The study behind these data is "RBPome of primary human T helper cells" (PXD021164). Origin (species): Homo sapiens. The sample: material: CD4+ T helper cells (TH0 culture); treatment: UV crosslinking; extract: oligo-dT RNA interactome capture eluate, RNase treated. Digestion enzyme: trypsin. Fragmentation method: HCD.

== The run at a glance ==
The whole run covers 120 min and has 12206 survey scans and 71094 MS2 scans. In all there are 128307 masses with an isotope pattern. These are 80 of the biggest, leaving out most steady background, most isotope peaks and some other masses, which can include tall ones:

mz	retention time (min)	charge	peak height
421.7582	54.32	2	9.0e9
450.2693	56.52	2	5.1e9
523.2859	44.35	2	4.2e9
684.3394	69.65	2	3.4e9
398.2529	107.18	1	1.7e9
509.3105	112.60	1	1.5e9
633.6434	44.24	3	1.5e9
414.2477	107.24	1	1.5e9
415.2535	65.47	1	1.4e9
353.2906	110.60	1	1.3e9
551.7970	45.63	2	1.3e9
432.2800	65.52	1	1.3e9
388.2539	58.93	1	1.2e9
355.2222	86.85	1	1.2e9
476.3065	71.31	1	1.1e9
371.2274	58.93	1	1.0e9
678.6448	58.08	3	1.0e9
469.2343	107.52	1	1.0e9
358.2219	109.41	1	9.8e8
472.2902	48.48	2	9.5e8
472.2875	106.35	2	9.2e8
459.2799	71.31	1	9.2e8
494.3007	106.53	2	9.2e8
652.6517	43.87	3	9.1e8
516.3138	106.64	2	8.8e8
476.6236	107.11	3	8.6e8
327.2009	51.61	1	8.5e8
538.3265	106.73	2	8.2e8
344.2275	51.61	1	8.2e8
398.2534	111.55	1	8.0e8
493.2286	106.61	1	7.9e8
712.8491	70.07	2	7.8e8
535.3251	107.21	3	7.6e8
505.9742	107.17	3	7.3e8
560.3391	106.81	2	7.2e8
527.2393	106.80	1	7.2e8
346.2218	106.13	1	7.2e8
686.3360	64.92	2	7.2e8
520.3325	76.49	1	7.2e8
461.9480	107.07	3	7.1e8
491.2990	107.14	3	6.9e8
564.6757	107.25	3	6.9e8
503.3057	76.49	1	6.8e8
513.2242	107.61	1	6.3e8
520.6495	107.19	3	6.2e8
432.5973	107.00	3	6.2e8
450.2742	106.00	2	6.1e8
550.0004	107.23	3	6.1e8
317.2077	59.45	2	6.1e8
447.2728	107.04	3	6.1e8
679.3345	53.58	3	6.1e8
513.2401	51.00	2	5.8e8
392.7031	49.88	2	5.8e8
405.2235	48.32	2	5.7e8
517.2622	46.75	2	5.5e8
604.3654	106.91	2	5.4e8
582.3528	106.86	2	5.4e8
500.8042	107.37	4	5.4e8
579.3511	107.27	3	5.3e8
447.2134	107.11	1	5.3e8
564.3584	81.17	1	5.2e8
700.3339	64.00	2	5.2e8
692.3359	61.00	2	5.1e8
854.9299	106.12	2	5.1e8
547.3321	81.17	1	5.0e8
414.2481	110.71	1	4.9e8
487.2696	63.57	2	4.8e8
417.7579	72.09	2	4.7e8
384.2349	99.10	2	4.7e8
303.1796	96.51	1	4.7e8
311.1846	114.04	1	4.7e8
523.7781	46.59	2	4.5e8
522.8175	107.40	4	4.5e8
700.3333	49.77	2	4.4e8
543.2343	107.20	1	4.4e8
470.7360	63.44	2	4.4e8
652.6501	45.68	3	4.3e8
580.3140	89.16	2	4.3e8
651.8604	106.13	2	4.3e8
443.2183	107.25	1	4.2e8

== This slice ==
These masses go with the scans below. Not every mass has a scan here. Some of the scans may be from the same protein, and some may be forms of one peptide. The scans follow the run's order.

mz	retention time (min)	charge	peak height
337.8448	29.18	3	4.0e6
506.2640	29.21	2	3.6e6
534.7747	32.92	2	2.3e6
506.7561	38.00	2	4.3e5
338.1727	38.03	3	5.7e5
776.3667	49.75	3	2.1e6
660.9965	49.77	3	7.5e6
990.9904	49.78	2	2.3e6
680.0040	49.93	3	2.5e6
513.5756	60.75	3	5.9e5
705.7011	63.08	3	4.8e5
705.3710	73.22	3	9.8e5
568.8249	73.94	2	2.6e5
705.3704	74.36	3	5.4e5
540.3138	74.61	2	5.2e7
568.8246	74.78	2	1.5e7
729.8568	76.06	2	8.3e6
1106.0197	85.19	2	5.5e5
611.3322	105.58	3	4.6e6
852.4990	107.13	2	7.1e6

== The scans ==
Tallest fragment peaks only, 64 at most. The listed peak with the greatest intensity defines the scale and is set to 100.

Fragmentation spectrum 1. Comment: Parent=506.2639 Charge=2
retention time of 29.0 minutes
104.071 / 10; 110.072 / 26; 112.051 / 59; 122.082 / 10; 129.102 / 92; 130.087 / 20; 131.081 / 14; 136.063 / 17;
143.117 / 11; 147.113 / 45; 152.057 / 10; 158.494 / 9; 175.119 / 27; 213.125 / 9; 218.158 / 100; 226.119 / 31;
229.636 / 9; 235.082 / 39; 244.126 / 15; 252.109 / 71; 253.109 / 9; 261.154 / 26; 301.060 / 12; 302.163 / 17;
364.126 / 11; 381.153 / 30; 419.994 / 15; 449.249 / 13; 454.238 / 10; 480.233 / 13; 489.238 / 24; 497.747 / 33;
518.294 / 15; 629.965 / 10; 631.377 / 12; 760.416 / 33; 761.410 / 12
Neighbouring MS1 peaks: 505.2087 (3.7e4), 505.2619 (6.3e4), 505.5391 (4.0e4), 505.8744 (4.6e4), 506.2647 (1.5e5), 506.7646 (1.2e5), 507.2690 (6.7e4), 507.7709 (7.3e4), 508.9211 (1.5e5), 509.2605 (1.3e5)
Hits:
1. NHELSGLNK | firm
From: Zinc finger CCCH-type antiviral protein 1 (ZC3HAV1, Q7Z2W4)
Annotation: y(1) +K at 147.113, y(2) +N at 261.154, y(5) +SGL at 518.294, y(6) +L at 631.377, y(7) +E at 760.416, y(8)^2 +H at 449.249, b(2) +NH at 252.109, b(3) +E at 381.153, y(1)-H2O at 129.102, y(1)-NH3 at 130.087, y(2)-NH3 at 244.126, b(2)-NH3 at 235.082, b(3)-NH3 at 364.126, parent-NH3^2 at 497.747, imm H at 110.072

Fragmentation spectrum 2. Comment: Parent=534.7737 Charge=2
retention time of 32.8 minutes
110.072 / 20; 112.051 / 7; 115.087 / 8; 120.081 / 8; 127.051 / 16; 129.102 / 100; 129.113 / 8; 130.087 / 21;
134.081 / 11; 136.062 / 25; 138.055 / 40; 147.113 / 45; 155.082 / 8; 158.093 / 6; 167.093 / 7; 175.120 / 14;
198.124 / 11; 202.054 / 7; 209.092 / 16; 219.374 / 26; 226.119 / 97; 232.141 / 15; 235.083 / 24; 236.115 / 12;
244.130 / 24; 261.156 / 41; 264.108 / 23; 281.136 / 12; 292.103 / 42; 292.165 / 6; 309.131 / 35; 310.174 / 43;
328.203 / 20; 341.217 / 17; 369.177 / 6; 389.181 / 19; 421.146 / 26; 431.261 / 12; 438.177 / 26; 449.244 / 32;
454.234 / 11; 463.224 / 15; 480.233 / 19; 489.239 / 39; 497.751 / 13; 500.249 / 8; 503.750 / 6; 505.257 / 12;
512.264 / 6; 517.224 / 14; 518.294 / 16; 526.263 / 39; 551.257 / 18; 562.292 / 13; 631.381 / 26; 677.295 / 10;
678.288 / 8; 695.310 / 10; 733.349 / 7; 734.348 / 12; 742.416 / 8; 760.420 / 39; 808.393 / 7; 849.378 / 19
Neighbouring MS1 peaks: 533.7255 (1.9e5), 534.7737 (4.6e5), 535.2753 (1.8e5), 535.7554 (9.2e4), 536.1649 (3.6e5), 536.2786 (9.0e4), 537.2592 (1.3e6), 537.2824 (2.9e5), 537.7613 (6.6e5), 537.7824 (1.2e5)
Against scan 1, this peptide measures about 57.02 Da heavier. Recurring here: that scan's y(1), y(2), y(5), y(6), y(7) and y(8)^2. Shifted by that mass: that scan's b(2) to 309.131, b(3) to 438.177.
Hits:
1. (cam)-NHELSGLNK | tentative
2. NH(cam)ELSGLNK | speculative
Positional isomers that this scan does not fully resolve.
From: Zinc finger CCCH-type antiviral protein 1 (ZC3HAV1, Q7Z2W4)
Annotation under the best match: y(1) +K at 147.113, y(2) +N at 261.156, y(4) +GL at 431.261, y(5) +S at 518.294, y(6) +L at 631.381, y(7) +E at 760.420, y(8)^2 +H at 449.244, b(2) +(cam)-NH at 309.131, b(3) +E at 438.177, b(4) +L at 551.257, b(6) +SG at 695.310, b(7) +L at 808.393, y(1)-H2O at 129.102, y(1)-NH3 at 130.087, y(2)-NH3 at 244.130, y(7)-H2O at 742.416, b(2)-NH3 at 292.103, b(3)-NH3 at 421.146, b(6)-H2O at 677.295, b(6)-NH3 at 678.288, a(2) at 281.136, parent-NH3^2 at 526.263, imm H at 110.072

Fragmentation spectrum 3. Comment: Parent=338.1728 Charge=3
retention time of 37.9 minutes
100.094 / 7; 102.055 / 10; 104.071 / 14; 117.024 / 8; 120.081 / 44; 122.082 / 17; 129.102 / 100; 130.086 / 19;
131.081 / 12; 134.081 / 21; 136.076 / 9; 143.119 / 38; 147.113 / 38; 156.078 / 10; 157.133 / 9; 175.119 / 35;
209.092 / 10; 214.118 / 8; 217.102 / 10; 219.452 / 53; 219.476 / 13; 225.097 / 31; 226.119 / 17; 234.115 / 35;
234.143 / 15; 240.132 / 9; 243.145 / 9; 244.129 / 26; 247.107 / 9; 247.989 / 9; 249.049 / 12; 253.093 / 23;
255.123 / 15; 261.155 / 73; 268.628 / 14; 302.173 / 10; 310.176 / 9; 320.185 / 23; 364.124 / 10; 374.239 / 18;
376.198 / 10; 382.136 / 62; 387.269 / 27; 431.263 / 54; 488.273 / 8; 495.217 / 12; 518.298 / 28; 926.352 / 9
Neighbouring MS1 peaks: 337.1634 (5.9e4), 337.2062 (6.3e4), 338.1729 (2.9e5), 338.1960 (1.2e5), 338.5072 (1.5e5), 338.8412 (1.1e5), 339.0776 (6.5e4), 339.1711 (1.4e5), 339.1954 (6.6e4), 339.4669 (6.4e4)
Compared with scan 1, the neutral mass is about 0.98 Da heavier. The peaks in common include that scan's y(1), y(2) and y(5). Shifted by that mass: scan 1's b(2) to 253.093, b(3) to 382.136.
Hits:
1. N(deam)HELSGLNK | firm
From: Zinc finger CCCH-type antiviral protein 1 (ZC3HAV1, Q7Z2W4)
Annotation: y(1) +K at 147.113, y(2) +N at 261.155, y(2)^2 at 131.081, y(3) +L at 374.239, y(4) +G at 431.263, y(5) +S at 518.298, b(2) +N(deam)H at 253.093, b(3) +E at 382.136, b(4) +L at 495.217, y(1)-H2O at 129.102, y(1)-NH3 at 130.086, y(2)-H2O at 243.145, y(2)-NH3 at 244.129, b(3)-H2O at 364.124, a(2) at 225.097, imm E at 102.055

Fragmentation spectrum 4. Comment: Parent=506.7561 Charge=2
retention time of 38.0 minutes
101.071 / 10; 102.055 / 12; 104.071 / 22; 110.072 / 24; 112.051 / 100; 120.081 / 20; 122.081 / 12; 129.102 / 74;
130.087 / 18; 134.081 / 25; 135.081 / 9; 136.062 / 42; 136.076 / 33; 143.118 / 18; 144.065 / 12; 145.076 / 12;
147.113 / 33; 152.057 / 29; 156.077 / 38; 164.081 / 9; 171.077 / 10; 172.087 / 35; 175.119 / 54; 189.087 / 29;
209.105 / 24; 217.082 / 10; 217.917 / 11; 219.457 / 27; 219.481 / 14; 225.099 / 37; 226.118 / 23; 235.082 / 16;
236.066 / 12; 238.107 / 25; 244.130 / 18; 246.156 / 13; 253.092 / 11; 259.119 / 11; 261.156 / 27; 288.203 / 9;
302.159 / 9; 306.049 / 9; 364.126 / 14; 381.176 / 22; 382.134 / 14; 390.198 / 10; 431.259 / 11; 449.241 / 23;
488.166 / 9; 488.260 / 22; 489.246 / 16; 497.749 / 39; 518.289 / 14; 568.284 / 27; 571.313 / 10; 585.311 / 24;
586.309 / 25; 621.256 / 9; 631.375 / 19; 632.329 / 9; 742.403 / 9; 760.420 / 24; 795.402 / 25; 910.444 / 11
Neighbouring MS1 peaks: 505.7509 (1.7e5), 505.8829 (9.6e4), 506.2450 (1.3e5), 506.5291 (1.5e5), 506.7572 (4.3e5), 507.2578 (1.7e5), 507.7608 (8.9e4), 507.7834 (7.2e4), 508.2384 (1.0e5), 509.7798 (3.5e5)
The same neutral mass as scan 3, at another charge and at about the same time. The peaks in common include scan 3's b(2), b(3), y(1), y(2), y(4) and y(5).
Hits:
1. N(deam)HELSGLNK | firm
From: Zinc finger CCCH-type antiviral protein 1 (ZC3HAV1, Q7Z2W4)
Annotation: y(1) +K at 147.113, y(2) +N at 261.156, y(4) +GL at 431.259, y(5) +S at 518.289, y(6) +L at 631.375, y(7) +E at 760.420, y(8)^2 +H at 449.241, b(2) +N(deam)H at 253.092, b(3) +E at 382.134, y(1)-H2O at 129.102, y(1)-NH3 at 130.087, y(2)-NH3 at 244.130, y(7)-H2O at 742.403, b(2)-H2O at 235.082, b(2)-NH3 at 236.066, b(3)-H2O at 364.126, b(6)-H2O at 621.256, a(2) at 225.099, parent-H2O^2 at 497.749, imm E at 102.055, imm H at 110.072

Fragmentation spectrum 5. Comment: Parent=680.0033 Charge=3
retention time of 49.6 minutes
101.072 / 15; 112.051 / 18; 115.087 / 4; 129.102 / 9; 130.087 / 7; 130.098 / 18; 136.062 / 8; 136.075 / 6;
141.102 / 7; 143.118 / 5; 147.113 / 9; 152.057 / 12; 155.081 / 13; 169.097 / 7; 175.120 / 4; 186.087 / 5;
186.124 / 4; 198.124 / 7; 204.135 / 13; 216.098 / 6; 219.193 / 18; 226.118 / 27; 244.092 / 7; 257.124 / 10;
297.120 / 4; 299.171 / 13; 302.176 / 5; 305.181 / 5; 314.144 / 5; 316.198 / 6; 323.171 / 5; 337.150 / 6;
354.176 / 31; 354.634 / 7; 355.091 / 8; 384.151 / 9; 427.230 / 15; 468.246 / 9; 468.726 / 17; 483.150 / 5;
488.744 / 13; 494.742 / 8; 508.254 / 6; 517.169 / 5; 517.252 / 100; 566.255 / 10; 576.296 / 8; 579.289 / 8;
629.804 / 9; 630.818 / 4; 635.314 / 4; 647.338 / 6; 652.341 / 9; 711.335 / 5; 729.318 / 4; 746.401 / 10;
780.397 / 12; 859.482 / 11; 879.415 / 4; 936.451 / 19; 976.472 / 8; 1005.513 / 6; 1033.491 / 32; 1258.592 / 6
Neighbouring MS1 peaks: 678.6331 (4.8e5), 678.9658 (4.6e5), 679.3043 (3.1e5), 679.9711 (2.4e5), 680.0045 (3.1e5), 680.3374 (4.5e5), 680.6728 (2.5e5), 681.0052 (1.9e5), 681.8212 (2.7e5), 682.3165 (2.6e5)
Hits: unidentified

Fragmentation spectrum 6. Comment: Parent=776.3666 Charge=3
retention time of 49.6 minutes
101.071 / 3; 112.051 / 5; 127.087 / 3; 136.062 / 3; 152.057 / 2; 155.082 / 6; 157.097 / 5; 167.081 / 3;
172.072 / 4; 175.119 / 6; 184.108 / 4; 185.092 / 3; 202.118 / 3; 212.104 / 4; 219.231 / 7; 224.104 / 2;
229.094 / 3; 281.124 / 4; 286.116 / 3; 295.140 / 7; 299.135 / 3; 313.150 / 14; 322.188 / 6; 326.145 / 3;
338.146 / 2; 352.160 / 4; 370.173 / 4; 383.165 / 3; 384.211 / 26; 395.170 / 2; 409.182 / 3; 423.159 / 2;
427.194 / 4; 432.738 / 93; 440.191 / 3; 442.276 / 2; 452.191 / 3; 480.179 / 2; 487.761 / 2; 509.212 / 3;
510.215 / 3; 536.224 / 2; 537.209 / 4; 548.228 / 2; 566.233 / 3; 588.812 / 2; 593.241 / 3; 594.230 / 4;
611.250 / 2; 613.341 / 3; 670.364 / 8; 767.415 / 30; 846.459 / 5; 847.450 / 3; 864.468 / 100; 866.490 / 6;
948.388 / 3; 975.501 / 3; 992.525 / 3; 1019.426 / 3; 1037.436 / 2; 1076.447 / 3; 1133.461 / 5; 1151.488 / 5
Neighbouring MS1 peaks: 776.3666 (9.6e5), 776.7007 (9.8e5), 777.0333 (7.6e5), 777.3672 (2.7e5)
Hits:
1. (cam)-GGGGPGGGGPGGGSAGGPSQPPGGGGPGIR | tentative
From: Far upstream element-binding protein 2 (KHSRP, Q92945), if the peptide is right
Annotation: y(1) +R at 175.119, y(4) +PGI at 442.276, y(7) +GGG at 613.341, y(8) +G at 670.364, y(9) +P at 767.415, y(9)^2 at 384.211, y(10) +P at 864.468, y(10)^2 at 432.738, y(11) +Q at 992.525, y(13)^2 +PS at 588.812, b(2) +(cam)-GG at 172.072, b(3) +G at 229.094, b(4) +G at 286.116, b(5) +P at 383.165, b(6) +G at 440.191, b(9) +GGG at 611.250, b(15) at 1037.436, b(17) +GG at 1151.488, y(10)-NH3 at 847.450, y(11)-NH3 at 975.501, b(8)-H2O at 536.224, b(9)-H2O at 593.241, b(14)-H2O at 948.388, b(15)-H2O at 1019.426, b(16)-H2O at 1076.447, b(17)-H2O at 1133.461, int(GP-CO) at 127.087, int(GP) at 155.082, int(PS-CO) at 157.097, int(PS-H2O) at 167.081, int(PS) at 185.092, int(GGP) at 212.104, int(PSQ-H2O) at 295.140, int(GGPS) at 299.135, int(PSQ) at 313.150, int(PGGGG) at 326.145, int(GPSQ) at 370.173, int(PGGGSA) at 427.194, imm Q at 101.071

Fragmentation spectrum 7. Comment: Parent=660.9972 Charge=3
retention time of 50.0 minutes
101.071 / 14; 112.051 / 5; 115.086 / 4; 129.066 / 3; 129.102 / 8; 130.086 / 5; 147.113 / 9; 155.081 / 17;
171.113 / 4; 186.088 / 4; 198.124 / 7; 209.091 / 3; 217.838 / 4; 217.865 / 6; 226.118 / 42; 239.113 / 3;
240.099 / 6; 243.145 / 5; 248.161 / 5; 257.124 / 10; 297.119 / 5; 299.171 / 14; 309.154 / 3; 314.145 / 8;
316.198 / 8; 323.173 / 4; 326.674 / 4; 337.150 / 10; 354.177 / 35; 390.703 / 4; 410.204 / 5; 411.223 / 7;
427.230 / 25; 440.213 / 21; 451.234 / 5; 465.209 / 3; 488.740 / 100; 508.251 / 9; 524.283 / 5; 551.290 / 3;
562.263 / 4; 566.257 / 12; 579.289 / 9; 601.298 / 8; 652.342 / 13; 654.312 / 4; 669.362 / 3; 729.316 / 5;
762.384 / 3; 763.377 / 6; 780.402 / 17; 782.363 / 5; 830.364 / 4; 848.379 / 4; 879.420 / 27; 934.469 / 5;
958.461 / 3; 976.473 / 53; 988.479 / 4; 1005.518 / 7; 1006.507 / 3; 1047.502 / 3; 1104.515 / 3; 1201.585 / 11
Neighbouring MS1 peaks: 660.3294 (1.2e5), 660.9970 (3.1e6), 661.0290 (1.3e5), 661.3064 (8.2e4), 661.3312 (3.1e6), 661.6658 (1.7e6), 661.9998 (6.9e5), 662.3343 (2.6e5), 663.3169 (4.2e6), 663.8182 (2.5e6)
Hits:
1. IGQQPQQPGAPPQQDYTK | firm
From: Far upstream element-binding protein 2 (KHSRP, Q92945)
Annotation: y(1) +K at 147.113, y(2) +T at 248.161, y(3) +Y at 411.223, y(5) +QD at 654.312, y(6) +Q at 782.363, y(7) +P at 879.420, y(7)^2 at 440.213, y(8) +P at 976.473, y(8)^2 at 488.740, y(9) +A at 1047.502, y(11) +PG at 1201.585, y(11)^2 at 601.298, b(2) +IG at 171.113, b(3) +Q at 299.171, b(4) +Q at 427.230, b(5) +P at 524.283, b(6) +Q at 652.342, b(7) +Q at 780.402, b(9) +PG at 934.469, b(10) +A at 1005.518, y(1)-H2O at 129.102, y(1)-NH3 at 130.086, y(8)-H2O at 958.461, b(4)-NH3 at 410.204, b(7)-H2O at 762.384, b(7)-NH3 at 763.377, b(10)-NH3 at 988.479, int(GA) at 129.066, int(PG) at 155.081, int(GQ) at 186.088, int(QP-CO) at 198.124, int(QP) at 226.118, int(QQ) at 257.124, int(GQQ) at 314.145, int(PPQ) at 323.173, int(QQP) at 354.177, int(PQQPG) at 508.251, int(PPQQD) at 566.257, int(PQQPGA) at 579.289, int(PPQQDY) at 729.316, imm Q at 101.071

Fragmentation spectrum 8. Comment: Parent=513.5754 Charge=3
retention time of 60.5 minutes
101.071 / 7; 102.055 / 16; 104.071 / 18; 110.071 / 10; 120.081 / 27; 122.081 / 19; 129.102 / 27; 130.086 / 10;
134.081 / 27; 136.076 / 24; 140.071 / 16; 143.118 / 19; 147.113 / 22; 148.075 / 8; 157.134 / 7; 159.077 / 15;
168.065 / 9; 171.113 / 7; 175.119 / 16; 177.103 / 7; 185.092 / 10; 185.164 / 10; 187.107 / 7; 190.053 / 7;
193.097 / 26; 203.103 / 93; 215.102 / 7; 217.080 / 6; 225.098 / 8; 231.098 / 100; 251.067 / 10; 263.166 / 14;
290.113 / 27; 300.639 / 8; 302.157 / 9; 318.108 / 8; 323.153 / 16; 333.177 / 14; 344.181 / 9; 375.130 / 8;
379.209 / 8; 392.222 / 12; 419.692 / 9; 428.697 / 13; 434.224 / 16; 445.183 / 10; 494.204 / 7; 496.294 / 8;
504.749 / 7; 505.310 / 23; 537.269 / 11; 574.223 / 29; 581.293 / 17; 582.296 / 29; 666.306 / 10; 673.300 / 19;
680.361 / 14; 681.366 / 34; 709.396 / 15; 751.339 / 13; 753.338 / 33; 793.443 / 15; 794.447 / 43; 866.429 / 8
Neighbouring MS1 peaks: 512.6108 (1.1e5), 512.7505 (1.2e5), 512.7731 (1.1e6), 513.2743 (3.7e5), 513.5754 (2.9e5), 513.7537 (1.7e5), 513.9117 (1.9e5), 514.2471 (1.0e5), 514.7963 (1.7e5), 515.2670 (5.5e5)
Hits:
1. (cam)-YSHEVLSEENFK | tentative
2. YSH(cam)EVLSEENFK | speculative
Positional isomers that this scan does not fully resolve.
From: Zinc finger CCCH-type antiviral protein 1 (ZC3HAV1, Q7Z2W4), if the peptide is right
Annotation under the best match: y(1) +K at 147.113, y(4) +ENF at 537.269, y(5) +E at 666.306, y(6) +S at 753.338, y(7) +L at 866.429, b(3) +(cam)-YSH at 445.183, b(4) +E at 574.223, b(5) +V at 673.300, y(1)-H2O at 129.102, y(1)-NH3 at 130.086, b(2)-H2O at 290.113, a(1) at 193.097, imm E at 102.055, imm H at 110.071, imm F at 120.081, imm Y at 136.076

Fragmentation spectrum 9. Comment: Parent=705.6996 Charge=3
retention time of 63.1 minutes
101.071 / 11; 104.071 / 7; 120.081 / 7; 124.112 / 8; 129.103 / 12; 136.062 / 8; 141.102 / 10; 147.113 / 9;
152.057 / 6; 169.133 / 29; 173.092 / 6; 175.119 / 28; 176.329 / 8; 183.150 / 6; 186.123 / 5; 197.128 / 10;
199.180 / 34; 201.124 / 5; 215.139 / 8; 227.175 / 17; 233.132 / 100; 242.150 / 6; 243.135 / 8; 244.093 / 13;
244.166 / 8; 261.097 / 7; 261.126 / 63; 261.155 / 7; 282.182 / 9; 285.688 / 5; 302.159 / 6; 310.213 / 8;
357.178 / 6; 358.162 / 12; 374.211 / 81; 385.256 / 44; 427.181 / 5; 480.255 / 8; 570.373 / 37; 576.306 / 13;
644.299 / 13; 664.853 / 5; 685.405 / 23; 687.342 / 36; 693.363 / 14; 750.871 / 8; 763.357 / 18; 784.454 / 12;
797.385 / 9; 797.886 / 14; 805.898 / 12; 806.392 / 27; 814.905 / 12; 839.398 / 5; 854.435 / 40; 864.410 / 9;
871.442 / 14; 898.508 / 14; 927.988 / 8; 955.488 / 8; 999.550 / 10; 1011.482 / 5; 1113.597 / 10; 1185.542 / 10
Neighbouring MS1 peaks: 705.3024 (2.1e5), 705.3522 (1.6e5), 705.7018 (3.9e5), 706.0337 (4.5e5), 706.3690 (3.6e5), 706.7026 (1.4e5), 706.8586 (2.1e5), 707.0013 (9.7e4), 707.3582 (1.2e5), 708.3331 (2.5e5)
Hits:
1. M(ox)ILIQDGSQNTNVDK(cam)PLR | good
From: Far upstream element-binding protein 2 (KHSRP, Q92945)
Annotation: y(1) +R at 175.119, y(3) +PL at 385.256, y(4) +K(cam) at 570.373, y(4)^2 at 285.688, y(5) +D at 685.405, y(6) +V at 784.454, y(7) +N at 898.508, y(8) +T at 999.550, y(9) +N at 1113.597, y(11)^2 +SQ at 664.853, y(12)^2 +G at 693.363, y(13)^2 +D at 750.871, y(14)^2 +Q at 814.905, y(15)^2 +I at 871.442, y(16)^2 +L at 927.988, b(2) +M(ox)I at 261.126, b(3) +L at 374.211, y(14)-H2O^2 at 805.898, y(14)-NH3^2 at 806.392, b(2)-CH4SO at 197.128, b(3)-CH4SO at 310.213, a(2) at 233.132, int(IL-CO) at 199.180, int(IL) at 227.175, int(IQ) at 242.150, int(QD) at 244.093, int(IQD) at 357.178, imm Q at 101.071

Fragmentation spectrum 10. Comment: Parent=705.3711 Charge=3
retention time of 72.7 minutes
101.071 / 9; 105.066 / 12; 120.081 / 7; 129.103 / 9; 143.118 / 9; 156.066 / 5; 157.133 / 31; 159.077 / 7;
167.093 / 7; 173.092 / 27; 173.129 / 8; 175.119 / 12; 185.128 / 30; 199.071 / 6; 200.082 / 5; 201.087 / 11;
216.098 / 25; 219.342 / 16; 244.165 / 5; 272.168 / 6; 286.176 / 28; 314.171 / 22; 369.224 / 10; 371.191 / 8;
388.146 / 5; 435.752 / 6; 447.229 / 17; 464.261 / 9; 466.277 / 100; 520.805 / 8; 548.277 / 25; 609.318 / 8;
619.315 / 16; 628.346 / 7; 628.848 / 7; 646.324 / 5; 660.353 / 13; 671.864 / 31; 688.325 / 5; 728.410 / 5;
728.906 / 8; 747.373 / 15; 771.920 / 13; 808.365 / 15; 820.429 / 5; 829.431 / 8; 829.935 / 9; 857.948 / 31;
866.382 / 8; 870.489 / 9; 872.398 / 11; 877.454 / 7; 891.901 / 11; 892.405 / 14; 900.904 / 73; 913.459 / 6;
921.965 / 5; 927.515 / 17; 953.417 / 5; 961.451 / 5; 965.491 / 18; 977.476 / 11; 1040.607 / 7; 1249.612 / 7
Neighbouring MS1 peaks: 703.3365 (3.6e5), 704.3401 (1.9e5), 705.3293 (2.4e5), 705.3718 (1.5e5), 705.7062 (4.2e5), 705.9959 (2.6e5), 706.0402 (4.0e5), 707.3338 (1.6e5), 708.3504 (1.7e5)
Hits:
1. LASQGDSISSQLGPIH(cam)PPPR | good
From: Far upstream element-binding protein 2 (KHSRP, Q92945)
Annotation: y(1) +R at 175.119, y(2) +P at 272.168, y(3) +P at 369.224, y(4) +P at 466.277, y(5) +H(cam) at 660.353, y(7) +PI at 870.489, y(7)^2 at 435.752, y(8) +G at 927.515, y(8)^2 at 464.261, y(9) +L at 1040.607, y(9)^2 at 520.805, y(11)^2 +SQ at 628.346, y(12)^2 +S at 671.864, y(13)^2 +I at 728.410, y(14)^2 +S at 771.920, y(15)^2 +D at 829.431, y(16)^2 +G at 857.948, y(18)^2 +SQ at 965.491, b(2) +LA at 185.128, b(18)^2 at 921.965, y(15)-H2O^2 at 820.429, b(18)-NH3^2 at 913.459, a(2) at 157.133, a(3) at 244.165, int(AS) at 159.077, int(SQ) at 216.098, int(SQGD) at 388.146, imm Q at 101.071, y(11)^2 isotope at 628.848, y(13)^2 isotope at 728.906, y(15)^2 isotope at 829.935

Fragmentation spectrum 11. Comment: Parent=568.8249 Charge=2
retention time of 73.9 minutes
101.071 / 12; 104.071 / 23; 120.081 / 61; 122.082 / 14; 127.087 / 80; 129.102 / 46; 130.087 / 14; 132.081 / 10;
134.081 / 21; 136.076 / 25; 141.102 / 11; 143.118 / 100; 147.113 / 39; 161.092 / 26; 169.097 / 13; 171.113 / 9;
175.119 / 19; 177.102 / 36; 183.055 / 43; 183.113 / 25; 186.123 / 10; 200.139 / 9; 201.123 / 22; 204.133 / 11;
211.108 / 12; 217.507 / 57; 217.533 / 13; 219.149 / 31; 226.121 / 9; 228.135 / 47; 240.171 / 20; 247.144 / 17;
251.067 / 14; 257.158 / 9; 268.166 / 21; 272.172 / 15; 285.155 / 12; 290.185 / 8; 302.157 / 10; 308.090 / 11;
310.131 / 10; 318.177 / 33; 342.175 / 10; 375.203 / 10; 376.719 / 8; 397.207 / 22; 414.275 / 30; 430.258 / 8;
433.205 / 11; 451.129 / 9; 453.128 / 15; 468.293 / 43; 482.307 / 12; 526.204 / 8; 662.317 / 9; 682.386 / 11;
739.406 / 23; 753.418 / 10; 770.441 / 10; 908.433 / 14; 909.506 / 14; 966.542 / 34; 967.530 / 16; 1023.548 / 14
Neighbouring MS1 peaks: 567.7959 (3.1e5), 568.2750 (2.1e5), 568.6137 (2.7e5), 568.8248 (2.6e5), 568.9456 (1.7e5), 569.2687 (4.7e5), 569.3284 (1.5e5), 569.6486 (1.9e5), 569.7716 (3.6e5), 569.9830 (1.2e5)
Hits:
1. (cam)-IGGGIDVPVPR | tentative
2. IGGGID(cam)VPVPR | speculative
Positional isomers that this scan does not fully resolve.
From: Far upstream element-binding protein 2 (KHSRP, Q92945), if the peptide is right
Annotation under the best match: y(1) +R at 175.119, y(2) +P at 272.172, y(4) +PV at 468.293, y(6) +DV at 682.386, y(9) +GGI at 909.506, y(10) +G at 966.542, b(1) +(cam)-I at 171.113, b(2) +G at 228.135, b(3) +G at 285.155, b(4) +G at 342.175, a(1) at 143.118, a(2) at 200.139, a(3) at 257.158

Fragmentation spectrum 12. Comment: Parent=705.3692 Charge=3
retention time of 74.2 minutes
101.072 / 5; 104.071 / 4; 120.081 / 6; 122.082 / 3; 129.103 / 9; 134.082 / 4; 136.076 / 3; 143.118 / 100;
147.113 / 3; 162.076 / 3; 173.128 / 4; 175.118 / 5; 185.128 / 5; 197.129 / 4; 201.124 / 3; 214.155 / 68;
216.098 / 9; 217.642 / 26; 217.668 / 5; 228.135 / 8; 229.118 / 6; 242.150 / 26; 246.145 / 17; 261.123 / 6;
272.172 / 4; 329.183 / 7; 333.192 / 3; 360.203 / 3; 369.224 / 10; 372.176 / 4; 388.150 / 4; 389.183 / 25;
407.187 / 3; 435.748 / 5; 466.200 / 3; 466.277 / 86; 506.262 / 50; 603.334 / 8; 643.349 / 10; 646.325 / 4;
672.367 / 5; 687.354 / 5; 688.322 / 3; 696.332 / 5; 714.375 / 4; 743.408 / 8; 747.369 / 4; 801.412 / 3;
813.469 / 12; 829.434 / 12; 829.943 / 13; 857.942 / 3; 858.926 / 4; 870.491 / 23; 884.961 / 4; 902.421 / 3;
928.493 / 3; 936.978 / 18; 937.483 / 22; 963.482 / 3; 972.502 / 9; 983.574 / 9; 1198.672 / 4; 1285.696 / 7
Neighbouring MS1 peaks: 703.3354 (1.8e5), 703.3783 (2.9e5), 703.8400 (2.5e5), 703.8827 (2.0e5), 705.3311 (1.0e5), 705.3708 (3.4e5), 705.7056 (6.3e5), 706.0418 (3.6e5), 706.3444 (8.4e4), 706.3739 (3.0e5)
The same precursor as scan 10, but 2 min later. A modification may sit on another residue here, which would move the fragments between the two sites. Shared peaks include that scan's y(1), y(2), y(3) and y(4).
Hits:
1. (cam)-LASQGDSISSQLGPIHPPPR | good
From: Far upstream element-binding protein 2 (KHSRP, Q92945)
Annotation: y(1) +R at 175.118, y(2) +P at 272.172, y(3) +P at 369.224, y(4) +P at 466.277, y(5) +H at 603.334, y(7) +PI at 813.469, y(8) +G at 870.491, y(8)^2 at 435.748, y(9) +L at 983.574, y(11) +SQ at 1198.672, y(12) +S at 1285.696, y(12)^2 at 643.349, y(14)^2 +SI at 743.408, y(16)^2 +GD at 829.434, y(18)^2 +SQ at 936.978, y(19)^2 +A at 972.502, b(2) +(cam)-LA at 242.150, b(3) +S at 329.183, y(17)-NH3^2 at 884.961, y(19)-H2O^2 at 963.482, a(1) at 143.118, a(2) at 214.155, int(SI-CO) at 173.128, int(SI) at 201.124, int(SQ) at 216.098, imm Q at 101.072, y(16)^2 isotope at 829.943, y(18)^2 isotope at 937.483

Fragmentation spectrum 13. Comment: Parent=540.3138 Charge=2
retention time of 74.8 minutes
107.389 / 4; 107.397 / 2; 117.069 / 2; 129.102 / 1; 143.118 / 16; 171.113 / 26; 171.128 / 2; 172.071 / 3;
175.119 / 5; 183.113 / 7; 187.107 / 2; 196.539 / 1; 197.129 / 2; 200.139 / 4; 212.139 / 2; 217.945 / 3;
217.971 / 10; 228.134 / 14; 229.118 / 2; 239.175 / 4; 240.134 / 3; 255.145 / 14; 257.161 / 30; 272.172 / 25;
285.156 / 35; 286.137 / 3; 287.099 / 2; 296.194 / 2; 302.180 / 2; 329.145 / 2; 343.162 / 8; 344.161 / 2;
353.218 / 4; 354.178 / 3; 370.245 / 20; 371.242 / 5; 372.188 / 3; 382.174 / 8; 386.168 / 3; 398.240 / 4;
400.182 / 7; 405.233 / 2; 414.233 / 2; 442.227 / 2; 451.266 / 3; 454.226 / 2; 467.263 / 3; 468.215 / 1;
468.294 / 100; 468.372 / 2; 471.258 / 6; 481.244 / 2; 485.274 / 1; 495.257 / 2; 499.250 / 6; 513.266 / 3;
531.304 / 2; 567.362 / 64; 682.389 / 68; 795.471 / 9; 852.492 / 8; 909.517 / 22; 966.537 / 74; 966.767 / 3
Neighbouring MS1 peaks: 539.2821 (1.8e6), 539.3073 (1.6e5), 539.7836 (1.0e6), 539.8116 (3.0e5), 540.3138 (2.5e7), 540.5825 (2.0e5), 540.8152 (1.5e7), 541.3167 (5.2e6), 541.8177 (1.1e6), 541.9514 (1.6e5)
Hits:
1. IGGGIDVPVPR | firm
From: Far upstream element-binding protein 2 (KHSRP, Q92945)
Annotation: y(1) +R at 175.119, y(2) +P at 272.172, y(3) +V at 371.242, y(4) +P at 468.294, y(5) +V at 567.362, y(6) +D at 682.389, y(7) +I at 795.471, y(8) +G at 852.492, y(9) +G at 909.517, y(10) +G at 966.537, b(2) +IG at 171.113, b(3) +G at 228.134, b(4) +G at 285.156, b(5) +I at 398.240, b(6) +D at 513.266, y(2)-NH3 at 255.145, y(4)-NH3 at 451.266, b(6)-H2O at 495.257, a(2) at 143.118, a(3) at 200.139, a(4) at 257.161, a(5) at 370.245, a(6) at 485.274, parent-H2O^2 at 531.304, int(GGG) at 172.071, int(VP) at 197.129, int(ID) at 229.118, int(VPV) at 296.194, int(GGID) at 343.162

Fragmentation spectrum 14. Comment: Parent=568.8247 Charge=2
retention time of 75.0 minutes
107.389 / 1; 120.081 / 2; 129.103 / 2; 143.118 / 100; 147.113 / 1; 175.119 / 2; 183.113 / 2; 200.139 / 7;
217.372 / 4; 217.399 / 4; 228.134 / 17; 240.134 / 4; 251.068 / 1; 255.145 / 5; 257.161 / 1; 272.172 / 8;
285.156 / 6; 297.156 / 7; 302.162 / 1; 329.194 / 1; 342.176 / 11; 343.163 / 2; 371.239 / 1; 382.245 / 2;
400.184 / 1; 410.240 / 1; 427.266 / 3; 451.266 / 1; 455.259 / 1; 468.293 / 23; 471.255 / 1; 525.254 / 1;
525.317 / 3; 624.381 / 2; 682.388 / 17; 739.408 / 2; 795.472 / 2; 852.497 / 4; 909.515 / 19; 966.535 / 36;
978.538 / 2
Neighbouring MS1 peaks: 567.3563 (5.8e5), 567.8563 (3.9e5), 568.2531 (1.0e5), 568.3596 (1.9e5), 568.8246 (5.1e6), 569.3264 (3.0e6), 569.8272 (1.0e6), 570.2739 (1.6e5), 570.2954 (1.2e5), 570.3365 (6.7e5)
Relative to scan 13, the neutral mass is about 57.02 Da heavier. The peaks in common include that scan's y(2), y(3), y(4), y(6), y(7), y(8), y(9) and y(10). Shifted by that mass: scan 13's b(2) to 228.134, b(3) to 285.156, b(4) to 342.176, b(5) to 455.259.
Hits:
1. (cam)-IGGGIDVPVPR | good
From: Far upstream element-binding protein 2 (KHSRP, Q92945)
Annotation: y(1) +R at 175.119, y(2) +P at 272.172, y(3) +V at 371.239, y(4) +P at 468.293, y(6) +DV at 682.388, y(7) +I at 795.472, y(8) +G at 852.497, y(9) +G at 909.515, y(10) +G at 966.535, b(2) +(cam)-IG at 228.134, b(3) +G at 285.156, b(4) +G at 342.176, b(5) +I at 455.259, y(2)-NH3 at 255.145, y(4)-NH3 at 451.266, a(1) at 143.118, a(2) at 200.139, a(3) at 257.161, a(5) at 427.266, int(GGID) at 343.163

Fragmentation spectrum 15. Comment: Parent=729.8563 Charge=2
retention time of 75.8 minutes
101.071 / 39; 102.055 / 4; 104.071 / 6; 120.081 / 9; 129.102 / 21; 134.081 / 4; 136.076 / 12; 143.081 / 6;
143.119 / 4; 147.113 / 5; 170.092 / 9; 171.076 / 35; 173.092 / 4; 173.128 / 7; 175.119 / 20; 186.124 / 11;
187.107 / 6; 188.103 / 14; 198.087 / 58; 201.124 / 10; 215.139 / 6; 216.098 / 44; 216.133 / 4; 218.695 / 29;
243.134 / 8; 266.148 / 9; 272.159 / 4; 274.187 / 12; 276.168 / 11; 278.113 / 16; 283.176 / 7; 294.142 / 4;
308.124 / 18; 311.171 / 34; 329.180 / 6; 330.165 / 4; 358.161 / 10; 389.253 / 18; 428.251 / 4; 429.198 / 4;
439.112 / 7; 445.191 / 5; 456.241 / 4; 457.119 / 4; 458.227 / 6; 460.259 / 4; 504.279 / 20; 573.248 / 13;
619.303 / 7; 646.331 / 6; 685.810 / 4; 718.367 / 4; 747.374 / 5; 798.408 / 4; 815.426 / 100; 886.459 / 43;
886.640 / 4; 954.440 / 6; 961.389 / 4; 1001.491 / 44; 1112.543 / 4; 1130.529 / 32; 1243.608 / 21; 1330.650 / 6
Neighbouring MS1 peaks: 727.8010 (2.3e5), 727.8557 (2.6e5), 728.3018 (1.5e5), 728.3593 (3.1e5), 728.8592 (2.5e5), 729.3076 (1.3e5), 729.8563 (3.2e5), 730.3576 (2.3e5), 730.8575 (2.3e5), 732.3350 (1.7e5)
Hits:
1. (cam)-ASLEDAPVDDLTR | good
From: Zinc finger CCCH-type antiviral protein 1 (ZC3HAV1, Q7Z2W4)
Annotation: y(1) +R at 175.119, y(2) +T at 276.168, y(3) +L at 389.253, y(4) +D at 504.279, y(5) +D at 619.303, y(6) +V at 718.367, y(7) +P at 815.426, y(8) +A at 886.459, y(9) +D at 1001.491, y(10) +E at 1130.529, y(11) +L at 1243.608, y(12) +S at 1330.650, b(2) +(cam)-AS at 216.098, b(3) +L at 329.180, b(4) +E at 458.227, b(5) +D at 573.248, y(7)-NH3 at 798.408, y(10)-H2O at 1112.543, b(2)-H2O at 198.087, b(3)-H2O at 311.171, a(1) at 101.071, a(2) at 188.103, int(SL-CO) at 173.128, int(SL) at 201.124, int(LT) at 215.139, int(LE) at 243.134, int(SLE) at 330.165, int(LED) at 358.161, int(LEDA) at 429.198, int(SLED) at 445.191, imm E at 102.055

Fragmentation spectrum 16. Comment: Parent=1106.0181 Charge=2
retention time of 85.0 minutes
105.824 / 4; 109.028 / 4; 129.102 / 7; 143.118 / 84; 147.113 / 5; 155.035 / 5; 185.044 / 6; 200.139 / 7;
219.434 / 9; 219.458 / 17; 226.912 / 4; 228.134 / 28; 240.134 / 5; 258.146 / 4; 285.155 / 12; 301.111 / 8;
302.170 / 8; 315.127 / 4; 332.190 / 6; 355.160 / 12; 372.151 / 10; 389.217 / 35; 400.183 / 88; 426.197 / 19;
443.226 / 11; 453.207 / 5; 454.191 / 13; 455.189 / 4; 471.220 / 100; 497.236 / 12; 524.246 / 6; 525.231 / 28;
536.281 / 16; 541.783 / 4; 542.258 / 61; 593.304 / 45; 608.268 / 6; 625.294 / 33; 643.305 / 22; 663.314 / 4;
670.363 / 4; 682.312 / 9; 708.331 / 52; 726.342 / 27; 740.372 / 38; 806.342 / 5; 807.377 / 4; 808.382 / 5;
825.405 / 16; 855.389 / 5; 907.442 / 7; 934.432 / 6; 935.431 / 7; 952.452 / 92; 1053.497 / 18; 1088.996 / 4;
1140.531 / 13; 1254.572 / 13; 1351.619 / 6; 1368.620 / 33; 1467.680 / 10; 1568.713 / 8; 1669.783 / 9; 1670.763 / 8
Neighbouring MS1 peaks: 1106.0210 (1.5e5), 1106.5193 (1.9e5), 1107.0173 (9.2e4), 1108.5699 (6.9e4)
Hits:
1. (cam)-IGGDAATTVNNSTPDFGFGGQK | tentative
From: Far upstream element-binding protein 2 (KHSRP, Q92945), if the peptide is right
Annotation: y(1) +K at 147.113, y(3) +GQ at 332.190, y(4) +G at 389.217, y(5) +F at 536.281, y(6) +G at 593.304, y(7) +F at 740.372, y(8) +D at 855.389, y(9) +P at 952.452, y(10) +T at 1053.497, y(11) +S at 1140.531, y(12) +N at 1254.572, y(13) +N at 1368.620, y(14) +V at 1467.680, y(16) +TT at 1669.783, b(2) +(cam)-IG at 228.134, b(3) +G at 285.155, b(4) +D at 400.183, b(5) +A at 471.220, b(6) +A at 542.258, b(7) +T at 643.305, y(1)-H2O at 129.102, y(2)-NH3 at 258.146, y(9)-H2O at 934.432, y(9)-NH3 at 935.431, b(5)-H2O at 453.207, b(6)-H2O at 524.246, b(7)-H2O at 625.294, b(8)-H2O at 726.342, b(9)-H2O at 825.405, a(1) at 143.118, a(2) at 200.139, a(5) at 443.226, int(TTV) at 302.170, int(GDAA) at 315.127

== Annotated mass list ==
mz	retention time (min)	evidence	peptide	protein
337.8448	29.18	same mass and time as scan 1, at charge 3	NHELSGLNK	ZC3HAV1
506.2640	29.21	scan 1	NHELSGLNK	ZC3HAV1
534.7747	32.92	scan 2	(cam)-NHELSGLNK (site uncertain)	ZC3HAV1
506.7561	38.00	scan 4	N(deam)HELSGLNK	ZC3HAV1
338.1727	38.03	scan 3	N(deam)HELSGLNK	ZC3HAV1
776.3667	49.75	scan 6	(cam)-GGGGPGGGGPGGGSAGGPSQPPGGGGPGIR (uncertain)	KHSRP, if the peptide is right
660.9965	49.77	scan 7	IGQQPQQPGAPPQQDYTK	KHSRP
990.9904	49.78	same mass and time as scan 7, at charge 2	IGQQPQQPGAPPQQDYTK	KHSRP
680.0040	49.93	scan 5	no label	-
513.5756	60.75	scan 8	(cam)-YSHEVLSEENFK (only a guess)	ZC3HAV1, if the peptide is right
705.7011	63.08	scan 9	M(ox)ILIQDGSQNTNVDK(cam)PLR	KHSRP
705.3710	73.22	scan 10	LASQGDSISSQLGPIH(cam)PPPR	KHSRP
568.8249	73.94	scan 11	(cam)-IGGGIDVPVPR (only a guess)	KHSRP, if the peptide is right
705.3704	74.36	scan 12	(cam)-LASQGDSISSQLGPIHPPPR	KHSRP
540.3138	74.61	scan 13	IGGGIDVPVPR	KHSRP
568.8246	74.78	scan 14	(cam)-IGGGIDVPVPR	KHSRP
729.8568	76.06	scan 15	(cam)-ASLEDAPVDDLTR	ZC3HAV1
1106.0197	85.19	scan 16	(cam)-IGGDAATTVNNSTPDFGFGGQK (uncertain)	KHSRP, if the peptide is right
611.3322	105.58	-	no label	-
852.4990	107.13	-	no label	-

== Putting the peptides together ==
- Scans 1, 2, 3, 4 and 15: 2 peptides of Zinc finger CCCH-type antiviral protein 1 (ZC3HAV1, Q7Z2W4). These scans cover residues 123-131 and 283-295 of its 902 residues. Scan 8 may belong here too.
- Scans 7, 9, 10, 12, 13 and 14: 4 peptides of Far upstream element-binding protein 2 (KHSRP, Q92945). These scans cover residues 123-142, 267-284, 321-331 and 629-646 of its 711 residues. Scans 6, 11 and 16 may belong here too.